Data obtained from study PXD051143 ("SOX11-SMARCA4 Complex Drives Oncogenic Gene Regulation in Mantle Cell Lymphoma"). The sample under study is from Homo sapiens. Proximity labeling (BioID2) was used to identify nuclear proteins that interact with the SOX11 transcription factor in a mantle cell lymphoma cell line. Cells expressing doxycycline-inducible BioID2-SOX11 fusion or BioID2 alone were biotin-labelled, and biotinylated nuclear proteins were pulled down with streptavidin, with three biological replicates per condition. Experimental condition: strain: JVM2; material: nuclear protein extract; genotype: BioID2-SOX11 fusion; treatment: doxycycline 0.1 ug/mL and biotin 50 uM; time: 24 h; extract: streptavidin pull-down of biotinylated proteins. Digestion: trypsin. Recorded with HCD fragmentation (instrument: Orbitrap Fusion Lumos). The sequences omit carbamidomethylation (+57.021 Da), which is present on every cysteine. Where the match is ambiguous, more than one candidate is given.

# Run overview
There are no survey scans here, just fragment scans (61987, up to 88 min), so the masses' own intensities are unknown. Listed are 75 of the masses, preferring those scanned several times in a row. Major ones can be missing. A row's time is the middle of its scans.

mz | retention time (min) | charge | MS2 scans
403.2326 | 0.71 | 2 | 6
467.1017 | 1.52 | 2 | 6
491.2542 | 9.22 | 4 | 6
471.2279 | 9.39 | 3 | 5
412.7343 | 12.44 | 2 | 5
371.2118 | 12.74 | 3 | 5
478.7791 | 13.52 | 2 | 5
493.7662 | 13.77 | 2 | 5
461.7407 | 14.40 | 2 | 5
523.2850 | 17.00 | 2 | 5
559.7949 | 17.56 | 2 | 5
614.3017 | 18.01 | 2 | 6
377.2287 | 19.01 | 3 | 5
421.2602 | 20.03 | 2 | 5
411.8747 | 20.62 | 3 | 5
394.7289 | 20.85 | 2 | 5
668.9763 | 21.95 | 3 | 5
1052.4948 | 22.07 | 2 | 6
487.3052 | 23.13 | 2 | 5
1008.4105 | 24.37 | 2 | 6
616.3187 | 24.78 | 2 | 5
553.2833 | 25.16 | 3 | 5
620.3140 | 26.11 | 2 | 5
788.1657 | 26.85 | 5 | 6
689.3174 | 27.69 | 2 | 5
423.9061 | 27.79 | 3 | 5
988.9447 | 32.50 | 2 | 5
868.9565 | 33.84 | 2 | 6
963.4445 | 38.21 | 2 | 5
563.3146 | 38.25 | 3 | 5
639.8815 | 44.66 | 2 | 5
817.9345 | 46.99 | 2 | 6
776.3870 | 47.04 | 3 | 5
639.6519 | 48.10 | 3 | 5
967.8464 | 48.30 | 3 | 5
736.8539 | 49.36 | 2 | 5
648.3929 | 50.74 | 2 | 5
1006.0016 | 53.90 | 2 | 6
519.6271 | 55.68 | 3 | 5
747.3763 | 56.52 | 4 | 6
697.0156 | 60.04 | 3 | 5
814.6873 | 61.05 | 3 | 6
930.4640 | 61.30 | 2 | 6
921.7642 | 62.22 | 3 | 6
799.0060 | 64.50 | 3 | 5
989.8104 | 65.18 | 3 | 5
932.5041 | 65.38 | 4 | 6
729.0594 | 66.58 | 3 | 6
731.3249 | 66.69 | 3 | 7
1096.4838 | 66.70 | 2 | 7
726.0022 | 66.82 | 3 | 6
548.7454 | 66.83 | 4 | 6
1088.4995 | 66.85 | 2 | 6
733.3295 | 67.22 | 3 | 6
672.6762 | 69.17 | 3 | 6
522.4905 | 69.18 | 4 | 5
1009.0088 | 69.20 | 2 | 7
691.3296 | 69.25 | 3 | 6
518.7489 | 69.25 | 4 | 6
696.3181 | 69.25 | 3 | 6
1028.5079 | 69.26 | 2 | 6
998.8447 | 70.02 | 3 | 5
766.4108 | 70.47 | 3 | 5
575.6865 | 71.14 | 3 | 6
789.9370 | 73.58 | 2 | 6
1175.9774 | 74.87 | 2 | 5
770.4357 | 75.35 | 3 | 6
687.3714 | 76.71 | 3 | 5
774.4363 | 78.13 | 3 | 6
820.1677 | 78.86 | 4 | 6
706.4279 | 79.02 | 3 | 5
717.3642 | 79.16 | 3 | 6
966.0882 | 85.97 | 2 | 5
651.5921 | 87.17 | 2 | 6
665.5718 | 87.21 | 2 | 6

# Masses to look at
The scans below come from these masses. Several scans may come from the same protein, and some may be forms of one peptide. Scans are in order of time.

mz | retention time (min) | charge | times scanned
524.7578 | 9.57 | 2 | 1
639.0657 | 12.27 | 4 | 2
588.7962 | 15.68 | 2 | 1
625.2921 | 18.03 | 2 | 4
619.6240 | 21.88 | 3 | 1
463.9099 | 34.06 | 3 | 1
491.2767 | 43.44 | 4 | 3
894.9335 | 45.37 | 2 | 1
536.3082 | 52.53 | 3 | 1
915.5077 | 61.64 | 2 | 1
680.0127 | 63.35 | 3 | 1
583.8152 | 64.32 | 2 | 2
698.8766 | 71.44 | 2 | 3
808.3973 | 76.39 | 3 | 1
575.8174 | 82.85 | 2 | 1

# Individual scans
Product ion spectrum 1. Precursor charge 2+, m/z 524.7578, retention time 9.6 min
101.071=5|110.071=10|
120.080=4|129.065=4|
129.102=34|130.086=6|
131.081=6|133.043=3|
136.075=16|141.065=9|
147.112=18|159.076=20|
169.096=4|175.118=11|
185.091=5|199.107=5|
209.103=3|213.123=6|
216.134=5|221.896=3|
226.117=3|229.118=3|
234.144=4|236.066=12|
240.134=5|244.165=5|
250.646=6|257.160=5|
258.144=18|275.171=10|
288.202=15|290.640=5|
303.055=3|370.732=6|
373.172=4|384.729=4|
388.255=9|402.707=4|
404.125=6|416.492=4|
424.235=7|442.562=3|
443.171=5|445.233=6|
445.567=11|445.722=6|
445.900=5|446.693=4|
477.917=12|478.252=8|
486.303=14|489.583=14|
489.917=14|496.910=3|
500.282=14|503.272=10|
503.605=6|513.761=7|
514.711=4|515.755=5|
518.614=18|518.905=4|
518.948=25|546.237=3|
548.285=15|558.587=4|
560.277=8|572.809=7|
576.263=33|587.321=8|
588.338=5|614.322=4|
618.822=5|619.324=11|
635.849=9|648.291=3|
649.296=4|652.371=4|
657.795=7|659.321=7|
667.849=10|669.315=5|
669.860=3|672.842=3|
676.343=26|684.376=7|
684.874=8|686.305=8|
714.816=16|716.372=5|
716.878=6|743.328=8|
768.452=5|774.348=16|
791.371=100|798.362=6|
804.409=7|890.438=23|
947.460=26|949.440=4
Annotation: 791.371 -> y6; 129.102 -> y1-H2O; 676.343 -> y5; 947.460 -> y8; 890.438 -> y7; 159.076 -> b2; 147.112 -> y1; 258.144 -> b3; 774.348 -> b7; 548.285 -> y4; 275.171 -> y2; 141.065 -> b2-H2O; 388.255 -> y3; 659.321 -> y5-NH3; 131.081 -> a2; 130.086 -> y1-NH3; 445.722 -> y7(2+); 404.125 -> internal DQC; 515.755 -> precursor-H2O(2+); 257.160 -> y2-H2O; 240.134 -> b3-H2O; 101.071 -> imm(Q); 373.172 -> b4; 133.043 -> imm(C(cam))
Interpretation: TGVDQCIQK 99%
Protein: Mediator of RNA polymerase II transcription subunit 28 (MED28, Q9H204)

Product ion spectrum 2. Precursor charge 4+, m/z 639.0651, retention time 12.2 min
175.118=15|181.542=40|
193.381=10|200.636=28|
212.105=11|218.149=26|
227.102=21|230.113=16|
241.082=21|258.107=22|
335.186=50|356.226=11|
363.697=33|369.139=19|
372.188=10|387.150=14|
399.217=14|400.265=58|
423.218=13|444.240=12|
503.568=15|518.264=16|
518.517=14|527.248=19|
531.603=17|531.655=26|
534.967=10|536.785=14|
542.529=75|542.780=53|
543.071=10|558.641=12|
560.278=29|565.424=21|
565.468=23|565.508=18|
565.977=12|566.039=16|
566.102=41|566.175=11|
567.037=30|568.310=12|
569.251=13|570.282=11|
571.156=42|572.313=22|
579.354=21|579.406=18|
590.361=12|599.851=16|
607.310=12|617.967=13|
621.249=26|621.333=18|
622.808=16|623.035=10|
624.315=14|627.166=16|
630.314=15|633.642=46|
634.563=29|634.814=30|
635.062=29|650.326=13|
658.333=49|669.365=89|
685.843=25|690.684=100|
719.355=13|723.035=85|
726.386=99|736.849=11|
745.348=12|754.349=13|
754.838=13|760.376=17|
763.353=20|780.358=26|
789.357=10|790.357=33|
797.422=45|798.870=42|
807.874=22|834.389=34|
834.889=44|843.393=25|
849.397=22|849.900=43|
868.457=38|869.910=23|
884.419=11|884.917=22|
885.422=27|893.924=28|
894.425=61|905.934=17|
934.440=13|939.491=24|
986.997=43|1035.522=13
Annotation: 690.684 -> y21(3+); 726.386 -> y7; 669.365 -> y6; 723.035 -> y22(3+); 542.529 -> y22(4+); 400.265 -> y3; 542.780 -> y22(4+)+i; 335.186 -> y6(2+); 658.333 -> y20(3+); 797.422 -> y8; 834.889 -> b16-H2O(2+)+i; 986.997 -> y20(2+); 798.870 -> b15-H2O(2+); 868.457 -> y9; 834.389 -> b16-H2O(2+); 363.697 -> y7(2+); 634.814 -> precursor-H2O(4+)+i; 635.062 -> precursor-H2O(4+)+2i; 634.563 -> precursor-H2O(4+); 200.636 -> y3(2+); 843.393 -> b16(2+); 939.491 -> y10; 869.910 -> b17-H2O(2+); 572.313 -> y5; 258.107 -> b2; 807.874 -> b15(2+); 241.082 -> b2-NH3; 227.102 -> internal EP; 763.353 -> b14-H2O(2+); 369.139 -> b3-H2O; 230.113 -> a2; 175.118 -> y1; 387.150 -> b3; 399.217 -> y8(2+); 719.355 -> y15(2+); 1035.522 -> y21(2+)
Interpretation: QEEPPPGPQRPDQSAAAAGPGDPKR 99%
Protein: Telomerase RNA component interacting RNase (TRIR, Q9BQ61)

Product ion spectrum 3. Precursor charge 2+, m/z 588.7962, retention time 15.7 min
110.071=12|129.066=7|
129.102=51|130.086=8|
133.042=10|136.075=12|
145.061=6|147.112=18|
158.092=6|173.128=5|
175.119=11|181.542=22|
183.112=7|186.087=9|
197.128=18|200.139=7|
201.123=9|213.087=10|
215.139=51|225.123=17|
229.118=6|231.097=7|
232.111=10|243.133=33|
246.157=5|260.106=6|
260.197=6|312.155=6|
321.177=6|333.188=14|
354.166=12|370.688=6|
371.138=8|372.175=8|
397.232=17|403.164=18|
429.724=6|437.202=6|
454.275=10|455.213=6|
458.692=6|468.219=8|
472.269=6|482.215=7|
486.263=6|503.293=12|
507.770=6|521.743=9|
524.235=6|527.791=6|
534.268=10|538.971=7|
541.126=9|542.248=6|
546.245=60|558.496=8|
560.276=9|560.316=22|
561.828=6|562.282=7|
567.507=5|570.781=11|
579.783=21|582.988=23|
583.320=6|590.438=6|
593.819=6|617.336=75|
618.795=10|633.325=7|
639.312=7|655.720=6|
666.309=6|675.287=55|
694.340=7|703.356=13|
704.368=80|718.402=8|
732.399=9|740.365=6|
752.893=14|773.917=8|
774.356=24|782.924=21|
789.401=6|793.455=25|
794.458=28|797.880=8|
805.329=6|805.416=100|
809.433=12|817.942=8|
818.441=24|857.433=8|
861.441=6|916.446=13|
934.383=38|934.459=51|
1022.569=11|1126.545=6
Annotation: 805.416 -> y9; 704.368 -> y8; 617.336 -> y7; 934.459 -> y10; 215.139 -> a2; 243.133 -> b2; 560.316 -> y6; 225.123 -> b2-H2O; 333.188 -> y3; 916.446 -> y10-H2O; 503.293 -> y5; 354.166 -> b3-H2O; 175.119 -> y1; 372.175 -> b3; 158.092 -> y1-NH3; 455.213 -> b4-H2O; 486.263 -> y5-NH3; 542.248 -> b5-H2O; 246.157 -> y2
Interpretation: ELETSGGGISAR 99%
Protein: Zinc finger and BTB domain-containing protein 9 (ZBTB9, Q96C00)

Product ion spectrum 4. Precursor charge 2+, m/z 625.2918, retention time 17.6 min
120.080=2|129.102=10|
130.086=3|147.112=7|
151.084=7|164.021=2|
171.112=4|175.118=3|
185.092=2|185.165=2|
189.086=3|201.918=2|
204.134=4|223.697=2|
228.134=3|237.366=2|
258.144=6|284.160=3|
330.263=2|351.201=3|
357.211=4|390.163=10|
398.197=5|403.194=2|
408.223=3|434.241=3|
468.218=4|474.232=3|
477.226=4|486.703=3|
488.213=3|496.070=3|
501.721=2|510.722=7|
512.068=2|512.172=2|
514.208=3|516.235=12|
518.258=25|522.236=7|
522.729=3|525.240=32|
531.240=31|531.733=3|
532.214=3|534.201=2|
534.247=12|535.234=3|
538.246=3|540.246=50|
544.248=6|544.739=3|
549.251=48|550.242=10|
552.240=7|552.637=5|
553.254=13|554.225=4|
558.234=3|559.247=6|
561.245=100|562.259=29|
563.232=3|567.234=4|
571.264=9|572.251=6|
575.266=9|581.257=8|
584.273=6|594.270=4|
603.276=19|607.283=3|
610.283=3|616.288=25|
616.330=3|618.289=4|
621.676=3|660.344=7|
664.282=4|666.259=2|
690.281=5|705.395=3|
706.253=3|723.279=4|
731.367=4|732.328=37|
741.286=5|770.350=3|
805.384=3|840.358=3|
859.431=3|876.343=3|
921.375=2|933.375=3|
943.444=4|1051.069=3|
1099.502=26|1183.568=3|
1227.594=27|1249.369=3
Annotation: no assignments
Interpretation: none found

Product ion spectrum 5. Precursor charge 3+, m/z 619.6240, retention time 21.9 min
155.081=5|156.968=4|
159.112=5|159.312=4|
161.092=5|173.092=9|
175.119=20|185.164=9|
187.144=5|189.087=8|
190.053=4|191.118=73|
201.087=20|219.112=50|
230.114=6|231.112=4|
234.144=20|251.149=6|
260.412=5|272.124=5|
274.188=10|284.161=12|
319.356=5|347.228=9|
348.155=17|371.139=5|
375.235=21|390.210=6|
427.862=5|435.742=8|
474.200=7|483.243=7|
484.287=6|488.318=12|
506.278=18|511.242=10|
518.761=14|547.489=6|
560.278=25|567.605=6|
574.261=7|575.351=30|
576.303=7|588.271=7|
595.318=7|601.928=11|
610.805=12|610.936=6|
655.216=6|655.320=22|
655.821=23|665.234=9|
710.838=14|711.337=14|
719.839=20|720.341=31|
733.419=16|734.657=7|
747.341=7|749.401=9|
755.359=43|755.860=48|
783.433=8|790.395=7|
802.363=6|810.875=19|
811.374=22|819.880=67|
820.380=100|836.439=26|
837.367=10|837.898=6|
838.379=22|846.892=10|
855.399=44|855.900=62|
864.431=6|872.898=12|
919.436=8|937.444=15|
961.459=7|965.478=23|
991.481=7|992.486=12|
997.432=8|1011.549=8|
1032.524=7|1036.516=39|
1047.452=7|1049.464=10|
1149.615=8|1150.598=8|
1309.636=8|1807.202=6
Annotation: 820.380 -> y14(2+)+i; 191.118 -> a2; 819.880 -> y14(2+); 855.900 -> y15(2+)+i; 219.112 -> b2; 755.860 -> y13(2+)+i; 855.399 -> y15(2+); 755.359 -> y13(2+); 1036.516 -> y9; 720.341 -> y12(2+)+i; 836.439 -> y7; 655.821 -> y11(2+)+i; 965.478 -> y8; 811.374 -> y14-NH3(2+); 655.320 -> y11(2+); 234.144 -> y2; 719.839 -> y12(2+); 201.087 -> internal AE; 810.875 -> y14-H2O(2+); 348.155 -> b3; 711.337 -> y12-H2O(2+)+i; 710.838 -> y12-H2O(2+); 518.761 -> y9(2+); 749.401 -> y6; 347.228 -> y3; 173.092 -> internal AE-CO; 1309.636 -> y11; 483.243 -> y8(2+); 474.200 -> internal AECL; 595.318 -> y5-NH3; 484.287 -> y4; 251.149 -> internal HL; 272.124 -> internal AEA
Interpretation: FAEAECLAESHQHLSK 99%
Protein: Chromodomain-helicase-DNA-binding protein 3 (CHD3, Q12873)

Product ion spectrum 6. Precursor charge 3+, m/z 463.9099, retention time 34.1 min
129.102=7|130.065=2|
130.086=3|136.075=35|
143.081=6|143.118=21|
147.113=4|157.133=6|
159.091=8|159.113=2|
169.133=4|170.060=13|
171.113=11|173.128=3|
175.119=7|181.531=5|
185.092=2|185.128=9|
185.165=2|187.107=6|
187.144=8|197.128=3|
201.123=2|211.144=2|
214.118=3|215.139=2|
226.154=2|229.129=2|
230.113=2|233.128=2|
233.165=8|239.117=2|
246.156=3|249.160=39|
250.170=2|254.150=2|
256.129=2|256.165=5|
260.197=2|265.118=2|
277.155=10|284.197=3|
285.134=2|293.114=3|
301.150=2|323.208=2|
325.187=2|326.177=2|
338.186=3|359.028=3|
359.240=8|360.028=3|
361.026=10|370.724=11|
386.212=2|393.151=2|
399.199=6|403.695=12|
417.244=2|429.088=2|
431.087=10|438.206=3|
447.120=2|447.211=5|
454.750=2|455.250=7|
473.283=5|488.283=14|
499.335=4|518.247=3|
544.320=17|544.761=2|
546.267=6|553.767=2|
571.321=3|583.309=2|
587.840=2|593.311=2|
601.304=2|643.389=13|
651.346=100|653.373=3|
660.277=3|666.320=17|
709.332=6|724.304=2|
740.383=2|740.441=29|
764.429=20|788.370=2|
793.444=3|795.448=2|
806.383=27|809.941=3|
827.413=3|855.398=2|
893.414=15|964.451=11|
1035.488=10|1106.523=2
Annotation: 136.075 -> imm(Y); 806.383 -> y6; 143.118 -> a2; 893.414 -> y7; 403.695 -> y6(2+); 964.451 -> y8; 171.113 -> b2; 1035.488 -> y9; 129.102 -> y1-H2O; 399.199 -> y3; 709.332 -> y5; 546.267 -> y4; 256.165 -> internal LAA; 447.211 -> y7(2+); 147.113 -> y1; 438.206 -> y7-H2O(2+); 214.118 -> internal AAA; 130.086 -> y1-NH3; 284.197 -> b3; 518.247 -> y9(2+); 660.277 -> internal PYFHD; 1106.523 -> y10; 230.113 -> internal AAS; 553.767 -> y10(2+); 301.150 -> internal AAAS; 256.129 -> internal ASP; 788.370 -> y6-H2O; 544.761 -> y10-H2O(2+); 601.304 -> y11-H2O(2+)
Interpretation: AVLAAASPYFHDK 99%
Protein: Zinc finger and BTB domain-containing protein 9 (ZBTB9, Q96C00)
Further peaks fit a co-eluting peptide: YLYEIAR (2+, m/z 464.25): 175.119 -> y1; 246.156 -> y2; 277.155 -> b2; 359.240 -> y3; 488.283 -> y4; 651.346 -> y5; 764.429 -> y6

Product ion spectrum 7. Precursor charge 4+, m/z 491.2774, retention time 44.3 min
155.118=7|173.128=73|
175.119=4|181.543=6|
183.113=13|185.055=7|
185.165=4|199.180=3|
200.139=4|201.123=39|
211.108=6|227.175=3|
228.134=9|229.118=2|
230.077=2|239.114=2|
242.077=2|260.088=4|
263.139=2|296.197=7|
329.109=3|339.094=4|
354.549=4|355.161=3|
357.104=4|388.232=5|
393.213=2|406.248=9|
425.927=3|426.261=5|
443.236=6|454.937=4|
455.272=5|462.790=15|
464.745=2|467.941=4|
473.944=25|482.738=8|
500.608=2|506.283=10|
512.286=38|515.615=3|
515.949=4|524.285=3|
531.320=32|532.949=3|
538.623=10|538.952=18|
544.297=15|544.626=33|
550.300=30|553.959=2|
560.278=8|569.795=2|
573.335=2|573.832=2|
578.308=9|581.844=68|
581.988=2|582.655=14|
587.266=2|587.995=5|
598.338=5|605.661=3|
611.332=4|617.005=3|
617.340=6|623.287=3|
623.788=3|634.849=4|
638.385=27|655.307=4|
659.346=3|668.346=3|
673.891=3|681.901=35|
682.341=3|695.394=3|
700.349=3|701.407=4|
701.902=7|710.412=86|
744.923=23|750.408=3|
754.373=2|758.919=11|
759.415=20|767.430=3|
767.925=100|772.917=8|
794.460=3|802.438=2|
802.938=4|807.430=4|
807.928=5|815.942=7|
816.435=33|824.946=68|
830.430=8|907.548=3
Annotation: 767.925 -> y14(2+); 710.412 -> y13(2+); 173.128 -> a2; 581.844 -> y10(2+); 824.946 -> y15(2+); 201.123 -> b2; 512.286 -> y14(3+); 681.901 -> y12(2+); 816.435 -> y15-NH3(2+); 531.320 -> y9(2+); 550.300 -> y15(3+); 638.385 -> y11(2+); 473.944 -> y13(3+); 759.415 -> y14-NH3(2+); 462.790 -> y8(2+); 183.113 -> b2-H2O; 758.919 -> y14-H2O(2+); 406.248 -> y7(2+); 228.134 -> internal LN; 296.197 -> b3-H2O; 815.942 -> y15-H2O(2+); 701.902 -> y13-NH3(2+); 443.236 -> y4; 617.340 -> y17(3+)+i; 587.995 -> y16(3+); 388.232 -> y10(3+); 455.272 -> y12(3+)+i; 260.088 -> internal N(deam)GS; 701.407 -> y13-H2O(2+); 454.937 -> y12(3+); 354.549 -> y9(3+); 175.119 -> y1; 200.139 -> internal LN-CO; 695.394 -> y6-NH3; 617.005 -> y17(3+); 794.460 -> y7-NH3; 907.548 -> y8-NH3; 425.927 -> y11(3+); 573.832 -> y10-NH3(2+)+i; 573.335 -> y10-NH3(2+); 239.114 -> internal TH; 242.077 -> internal N(deam)GS-H2O; 230.077 -> internal NN(deam)
Interpretation: LSLNN(deam)GSITHLVIRPNGR 95%
Protein: Serine/threonine-protein phosphatase PGAM5, mitochondrial (PGAM5, Q96HS1)

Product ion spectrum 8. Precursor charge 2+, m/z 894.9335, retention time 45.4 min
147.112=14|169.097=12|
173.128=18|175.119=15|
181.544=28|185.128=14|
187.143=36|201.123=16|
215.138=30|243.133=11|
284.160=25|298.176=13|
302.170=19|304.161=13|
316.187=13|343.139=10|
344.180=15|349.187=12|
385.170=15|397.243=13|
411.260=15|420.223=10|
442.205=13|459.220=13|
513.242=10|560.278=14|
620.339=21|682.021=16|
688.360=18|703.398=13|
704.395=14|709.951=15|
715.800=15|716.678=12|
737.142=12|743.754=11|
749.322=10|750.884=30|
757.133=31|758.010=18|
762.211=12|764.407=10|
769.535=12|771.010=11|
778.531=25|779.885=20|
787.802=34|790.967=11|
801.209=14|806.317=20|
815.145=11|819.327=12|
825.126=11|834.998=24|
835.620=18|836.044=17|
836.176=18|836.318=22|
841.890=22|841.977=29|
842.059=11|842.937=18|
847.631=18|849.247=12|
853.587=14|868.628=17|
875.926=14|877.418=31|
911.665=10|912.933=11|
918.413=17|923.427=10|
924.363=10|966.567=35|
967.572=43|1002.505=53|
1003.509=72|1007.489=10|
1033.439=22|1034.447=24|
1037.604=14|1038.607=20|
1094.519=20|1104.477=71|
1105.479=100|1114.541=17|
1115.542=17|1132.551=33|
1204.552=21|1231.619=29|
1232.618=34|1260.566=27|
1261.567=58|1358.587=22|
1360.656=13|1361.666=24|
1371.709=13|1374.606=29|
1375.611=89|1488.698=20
Annotation: 1104.477 -> y10; 1374.606 -> y13; 1260.566 -> y12; 284.160 -> b3-H2O; 1034.447 -> y9+i; 1033.439 -> y9; 302.170 -> b3; 688.360 -> y6; 173.128 -> a2; 918.413 -> y8; 201.123 -> b2; 175.119 -> y1; 304.161 -> y2; 397.243 -> b4-H2O
Interpretation: SLTINGVADDDALAEER 90%
Protein: DnaJ homolog subfamily B member 6 (DNAJB6, O75190)

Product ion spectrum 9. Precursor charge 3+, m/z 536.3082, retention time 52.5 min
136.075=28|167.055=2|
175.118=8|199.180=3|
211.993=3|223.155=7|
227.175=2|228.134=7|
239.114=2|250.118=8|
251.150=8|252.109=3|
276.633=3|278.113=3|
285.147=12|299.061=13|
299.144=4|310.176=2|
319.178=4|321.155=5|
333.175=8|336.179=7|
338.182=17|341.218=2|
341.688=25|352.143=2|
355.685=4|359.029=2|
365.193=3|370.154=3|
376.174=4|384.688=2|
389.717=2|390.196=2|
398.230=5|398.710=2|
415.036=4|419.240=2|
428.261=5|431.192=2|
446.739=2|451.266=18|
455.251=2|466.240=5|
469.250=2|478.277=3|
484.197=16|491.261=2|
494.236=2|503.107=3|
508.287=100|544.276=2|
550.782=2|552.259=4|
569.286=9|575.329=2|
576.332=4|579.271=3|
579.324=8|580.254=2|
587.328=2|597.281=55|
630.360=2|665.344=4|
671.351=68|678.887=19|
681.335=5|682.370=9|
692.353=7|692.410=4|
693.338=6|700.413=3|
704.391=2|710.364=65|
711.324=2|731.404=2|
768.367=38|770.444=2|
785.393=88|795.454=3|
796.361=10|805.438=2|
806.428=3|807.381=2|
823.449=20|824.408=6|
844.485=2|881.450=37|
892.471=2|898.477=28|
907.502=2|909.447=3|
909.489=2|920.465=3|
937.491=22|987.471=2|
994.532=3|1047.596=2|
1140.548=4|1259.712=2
Annotation: 136.075 -> imm(Y); 678.887 -> y12(2+); 251.150 -> b2; 223.155 -> a2; 700.413 -> b7; 630.360 -> y11(2+); 770.444 -> y6; 587.328 -> b6; 419.240 -> b8(2+); 907.502 -> y7; 310.176 -> y2; 1259.712 -> y11; 544.276 -> y4
Interpretation: HLPPAALHLIAYYK 90%
Protein: Tyrosine-protein kinase BAZ1B (BAZ1B, Q9UIG0)
Further peaks fit a co-eluting peptide: MTHNLLLNYGLYR (3+, m/z 536.62): 175.118 -> y1; 338.182 -> y2; 370.154 -> b3; 451.266 -> y3; 484.197 -> b4; 508.287 -> y4; 597.281 -> b5; 671.351 -> y5; 710.364 -> b6; 785.393 -> y6; 823.449 -> b7; 898.477 -> y7; 937.491 -> b8

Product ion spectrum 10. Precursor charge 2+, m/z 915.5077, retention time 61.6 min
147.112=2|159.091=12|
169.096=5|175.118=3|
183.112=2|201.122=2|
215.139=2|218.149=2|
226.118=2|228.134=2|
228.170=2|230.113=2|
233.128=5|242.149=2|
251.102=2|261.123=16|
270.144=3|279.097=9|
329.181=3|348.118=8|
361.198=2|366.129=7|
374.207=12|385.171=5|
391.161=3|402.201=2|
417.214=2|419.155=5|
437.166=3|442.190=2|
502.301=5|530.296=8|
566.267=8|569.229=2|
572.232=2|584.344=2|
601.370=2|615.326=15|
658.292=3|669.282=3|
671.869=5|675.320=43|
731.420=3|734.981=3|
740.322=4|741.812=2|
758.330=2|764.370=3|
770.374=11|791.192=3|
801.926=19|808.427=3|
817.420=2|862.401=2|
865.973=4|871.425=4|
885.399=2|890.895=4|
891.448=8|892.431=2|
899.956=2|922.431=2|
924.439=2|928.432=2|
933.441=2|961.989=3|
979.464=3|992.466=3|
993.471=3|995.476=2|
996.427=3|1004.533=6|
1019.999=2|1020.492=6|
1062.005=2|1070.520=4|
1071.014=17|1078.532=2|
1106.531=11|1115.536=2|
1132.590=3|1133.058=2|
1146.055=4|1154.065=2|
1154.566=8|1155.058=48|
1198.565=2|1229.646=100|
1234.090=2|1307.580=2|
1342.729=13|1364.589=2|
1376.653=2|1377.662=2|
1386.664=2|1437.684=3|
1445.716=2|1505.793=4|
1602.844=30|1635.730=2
Annotation: 1229.646 -> y10; 1602.844 -> y13; 801.926 -> y13(2+); 615.326 -> y10(2+); 1342.729 -> y11; 374.207 -> internal PYL; 159.091 -> imm(W); 891.448 -> y7; 1004.533 -> y8; 502.301 -> internal KPYL; 671.869 -> y11(2+); 865.973 -> y14(2+); 1505.793 -> y12; 1132.590 -> y9; 731.420 -> y6; 175.118 -> y1; 584.344 -> b5-NH3; 601.370 -> b5; 361.198 -> y2; 228.170 -> b2
Interpretation: VKPYLPQICGTVLWR 99%
Protein: Splicing factor 3B subunit 1 (SF3B1, O75533)

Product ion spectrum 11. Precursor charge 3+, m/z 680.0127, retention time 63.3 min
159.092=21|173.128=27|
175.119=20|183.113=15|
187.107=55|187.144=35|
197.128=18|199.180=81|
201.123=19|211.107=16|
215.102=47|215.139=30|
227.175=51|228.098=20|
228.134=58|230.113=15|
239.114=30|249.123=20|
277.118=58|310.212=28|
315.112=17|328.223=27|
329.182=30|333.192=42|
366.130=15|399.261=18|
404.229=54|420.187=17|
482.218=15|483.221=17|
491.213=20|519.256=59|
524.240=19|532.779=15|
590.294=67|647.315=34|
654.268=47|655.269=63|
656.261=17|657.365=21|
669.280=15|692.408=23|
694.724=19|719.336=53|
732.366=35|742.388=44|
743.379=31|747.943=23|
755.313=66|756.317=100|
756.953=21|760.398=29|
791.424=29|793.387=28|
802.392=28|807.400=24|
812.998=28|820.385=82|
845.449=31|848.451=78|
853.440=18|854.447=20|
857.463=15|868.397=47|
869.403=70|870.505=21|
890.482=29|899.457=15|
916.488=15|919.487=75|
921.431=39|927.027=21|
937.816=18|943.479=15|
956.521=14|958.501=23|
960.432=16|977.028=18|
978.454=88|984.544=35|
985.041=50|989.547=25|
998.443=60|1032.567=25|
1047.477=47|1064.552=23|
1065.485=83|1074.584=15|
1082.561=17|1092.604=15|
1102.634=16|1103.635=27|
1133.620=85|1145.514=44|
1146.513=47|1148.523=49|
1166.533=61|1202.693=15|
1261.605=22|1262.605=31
Annotation: no assignments
Interpretation: none found
Seems to contain ions of: DVFELTGDFCR (2+, m/z 679.81): 175.119 -> y1; 215.102 -> b2; 482.218 -> y3; 491.213 -> b4; 654.268 -> y5; 755.313 -> y6; 868.397 -> y7

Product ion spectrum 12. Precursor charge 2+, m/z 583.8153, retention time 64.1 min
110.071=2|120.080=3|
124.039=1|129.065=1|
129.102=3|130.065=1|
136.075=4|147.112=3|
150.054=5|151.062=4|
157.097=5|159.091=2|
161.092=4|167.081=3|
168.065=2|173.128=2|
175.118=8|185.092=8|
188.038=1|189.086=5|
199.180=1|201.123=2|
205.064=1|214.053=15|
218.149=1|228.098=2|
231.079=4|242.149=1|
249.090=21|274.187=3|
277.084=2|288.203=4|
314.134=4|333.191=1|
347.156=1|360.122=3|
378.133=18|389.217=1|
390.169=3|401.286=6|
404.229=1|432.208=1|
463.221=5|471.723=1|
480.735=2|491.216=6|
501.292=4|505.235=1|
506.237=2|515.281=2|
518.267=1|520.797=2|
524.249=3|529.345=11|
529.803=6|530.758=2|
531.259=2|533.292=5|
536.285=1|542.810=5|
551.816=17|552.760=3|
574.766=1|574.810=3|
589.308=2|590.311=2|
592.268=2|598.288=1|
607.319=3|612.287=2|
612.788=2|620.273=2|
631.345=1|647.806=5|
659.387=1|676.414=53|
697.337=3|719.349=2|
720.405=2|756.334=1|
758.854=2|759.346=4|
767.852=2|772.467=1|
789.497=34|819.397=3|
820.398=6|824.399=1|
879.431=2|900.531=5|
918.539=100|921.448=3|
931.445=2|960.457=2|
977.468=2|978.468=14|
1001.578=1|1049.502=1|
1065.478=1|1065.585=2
Annotation: 918.539 -> y7; 676.414 -> y5; 789.497 -> y6; 249.090 -> b2; 378.133 -> b3; 551.816 -> precursor-CH4SO(2+); 529.345 -> y4; 185.092 -> b2-CH4SO; 175.118 -> y1; 401.286 -> y3; 491.216 -> b4; 533.292 -> y8(2+); 463.221 -> a4; 900.531 -> y7-H2O; 288.203 -> y2; 314.134 -> b3-CH4SO; 501.292 -> y8-CH4SO(2+); 231.079 -> b2-H2O; 120.080 -> imm(F); 574.810 -> precursor-H2O(2+); 390.169 -> internal M(ox)EI; 360.122 -> b3-H2O; 879.431 -> b7; 277.084 -> internal M(ox)E; 620.273 -> b5-H2O; 659.387 -> y5-NH3; 1001.578 -> y8-CH4SO; 772.467 -> y6-NH3; 242.149 -> internal QL; 389.217 -> internal IFQ
Interpretation: TM(ox)EIFQLLR 99%
Protein: Mediator of RNA polymerase II transcription subunit 30 (MED30, Q96HR3)

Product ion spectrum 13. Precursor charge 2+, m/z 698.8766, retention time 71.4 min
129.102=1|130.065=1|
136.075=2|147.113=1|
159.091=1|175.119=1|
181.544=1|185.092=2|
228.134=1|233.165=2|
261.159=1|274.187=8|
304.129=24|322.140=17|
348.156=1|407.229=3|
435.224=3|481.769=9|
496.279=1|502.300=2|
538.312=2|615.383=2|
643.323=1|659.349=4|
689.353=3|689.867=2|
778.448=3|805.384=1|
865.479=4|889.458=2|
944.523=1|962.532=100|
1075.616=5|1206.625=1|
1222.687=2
Annotation: 962.532 -> y8; 304.129 -> b3-H2O; 322.140 -> b3; 481.769 -> y8(2+); 274.187 -> y2; 1075.616 -> y9; 865.479 -> y7; 778.448 -> y6; 407.229 -> a4; 435.224 -> b4; 689.353 -> internal PSYIID; 538.312 -> y9(2+); 615.383 -> y5; 233.165 -> internal FL-CO; 1222.687 -> y10; 689.867 -> precursor-H2O(2+); 185.092 -> internal PS; 136.075 -> imm(Y); 502.300 -> y4; 348.156 -> internal PSY; 944.523 -> y8-H2O; 175.119 -> y1; 261.159 -> internal FL
Interpretation: SSFLPSYIIDVR 99%
Protein: Cleavage and polyadenylation specificity factor subunit 1 (CPSF1, Q10570)

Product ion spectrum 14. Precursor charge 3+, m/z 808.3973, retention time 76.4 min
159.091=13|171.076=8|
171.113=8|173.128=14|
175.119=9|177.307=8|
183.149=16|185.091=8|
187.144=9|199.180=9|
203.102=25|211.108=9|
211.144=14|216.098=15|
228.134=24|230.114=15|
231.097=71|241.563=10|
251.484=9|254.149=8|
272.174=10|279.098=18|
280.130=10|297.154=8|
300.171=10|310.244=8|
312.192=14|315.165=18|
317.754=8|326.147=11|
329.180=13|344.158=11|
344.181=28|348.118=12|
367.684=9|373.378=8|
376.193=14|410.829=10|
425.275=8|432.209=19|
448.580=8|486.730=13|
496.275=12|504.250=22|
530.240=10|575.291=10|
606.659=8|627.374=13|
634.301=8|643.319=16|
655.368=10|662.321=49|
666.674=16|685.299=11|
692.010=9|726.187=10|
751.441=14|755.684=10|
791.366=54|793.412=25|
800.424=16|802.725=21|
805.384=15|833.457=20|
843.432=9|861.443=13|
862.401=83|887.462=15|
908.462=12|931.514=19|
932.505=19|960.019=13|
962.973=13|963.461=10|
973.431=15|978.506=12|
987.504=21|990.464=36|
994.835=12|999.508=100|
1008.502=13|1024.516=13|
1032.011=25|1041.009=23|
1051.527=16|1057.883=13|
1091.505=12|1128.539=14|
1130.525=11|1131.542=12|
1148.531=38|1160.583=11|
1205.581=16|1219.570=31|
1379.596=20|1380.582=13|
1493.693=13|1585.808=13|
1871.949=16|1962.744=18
Annotation: 862.401 -> y8; 231.097 -> b2; 791.366 -> y7; 662.321 -> y6; 1148.531 -> y11; 990.464 -> y9; 1219.570 -> y12; 344.181 -> b3; 203.102 -> a2; 504.250 -> y4; 802.725 -> precursor-NH3(3+); 1379.596 -> y13; 931.514 -> b8; 973.431 -> y9-NH3; 230.114 -> internal AGT; 312.192 -> internal PLT; 376.193 -> y3; 627.374 -> a6; 486.730 -> y9-H2O(2+); 1091.505 -> y10; 1130.525 -> y11-H2O; 655.368 -> b6; 575.291 -> y5; 175.119 -> y1; 425.275 -> internal LPLT
Interpretation: TELPLTLYLCAGTQAESAQSNR 99%
Protein: Glutamate-rich WD repeat-containing protein 1 (GRWD1, Q9BQ67)

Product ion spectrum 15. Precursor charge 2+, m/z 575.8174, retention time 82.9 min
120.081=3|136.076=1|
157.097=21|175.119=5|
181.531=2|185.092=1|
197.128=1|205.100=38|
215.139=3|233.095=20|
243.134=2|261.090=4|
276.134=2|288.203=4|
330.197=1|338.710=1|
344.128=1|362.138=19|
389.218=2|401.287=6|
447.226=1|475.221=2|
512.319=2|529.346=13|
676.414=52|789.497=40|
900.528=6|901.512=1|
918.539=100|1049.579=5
Relative to scan 12, this peptide measures about 16.00 Da lighter. Recurring here: scan 12's y1, y2, y3, y4, y5, y6 and y7. Shifted by that mass: that scan's b2 to 233.095, b3 to 362.138, b4 to 475.221.
Annotation: 918.539 -> y7; 676.414 -> y5; 789.497 -> y6; 205.100 -> a2; 233.095 -> b2; 362.138 -> b3; 529.346 -> y4; 900.528 -> y7-H2O; 401.287 -> y3; 175.119 -> y1; 1049.579 -> y8; 288.203 -> y2; 261.090 -> internal ME; 215.139 -> internal EI-CO; 120.081 -> imm(F); 475.221 -> b4; 512.319 -> y4-NH3; 389.218 -> internal IFQ; 243.134 -> internal EI; 276.134 -> internal FQ; 447.226 -> a4; 901.512 -> y7-NH3; 338.710 -> y5(2+); 344.128 -> b3-H2O; 330.197 -> y5-NH3(2+)
Interpretation: TMEIFQLLR 99%
Protein: Mediator of RNA polymerase II transcription subunit 30 (MED30, Q96HR3)

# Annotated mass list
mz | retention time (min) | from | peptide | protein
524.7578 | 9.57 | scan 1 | TGVDQCIQK | MED28
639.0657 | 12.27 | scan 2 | QEEPPPGPQRPDQSAAAAGPGDPKR | TRIR
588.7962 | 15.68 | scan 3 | ELETSGGGISAR | ZBTB9
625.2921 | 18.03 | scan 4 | unknown | -
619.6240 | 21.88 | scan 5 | FAEAECLAESHQHLSK | CHD3
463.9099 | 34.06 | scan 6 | AVLAAASPYFHDK | ZBTB9
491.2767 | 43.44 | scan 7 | LSLNN(deam)GSITHLVIRPNGR | PGAM5
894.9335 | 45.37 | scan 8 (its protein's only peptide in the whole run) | SLTINGVADDDALAEER | DNAJB6 (rests on one peptide)
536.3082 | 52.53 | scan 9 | HLPPAALHLIAYYK | BAZ1B
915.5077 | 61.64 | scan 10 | VKPYLPQICGTVLWR | SF3B1
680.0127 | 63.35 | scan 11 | unknown | -
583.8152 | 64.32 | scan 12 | TM(ox)EIFQLLR | MED30
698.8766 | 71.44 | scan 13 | SSFLPSYIIDVR | CPSF1
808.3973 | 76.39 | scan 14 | TELPLTLYLCAGTQAESAQSNR | GRWD1
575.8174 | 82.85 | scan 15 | TMEIFQLLR | MED30

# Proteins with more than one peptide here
- Scans 3 and 6: 2 peptides of Zinc finger and BTB domain-containing protein 9 (ZBTB9, Q96C00). These scans cover residues 64-76 and 140-151 of its 473 residues.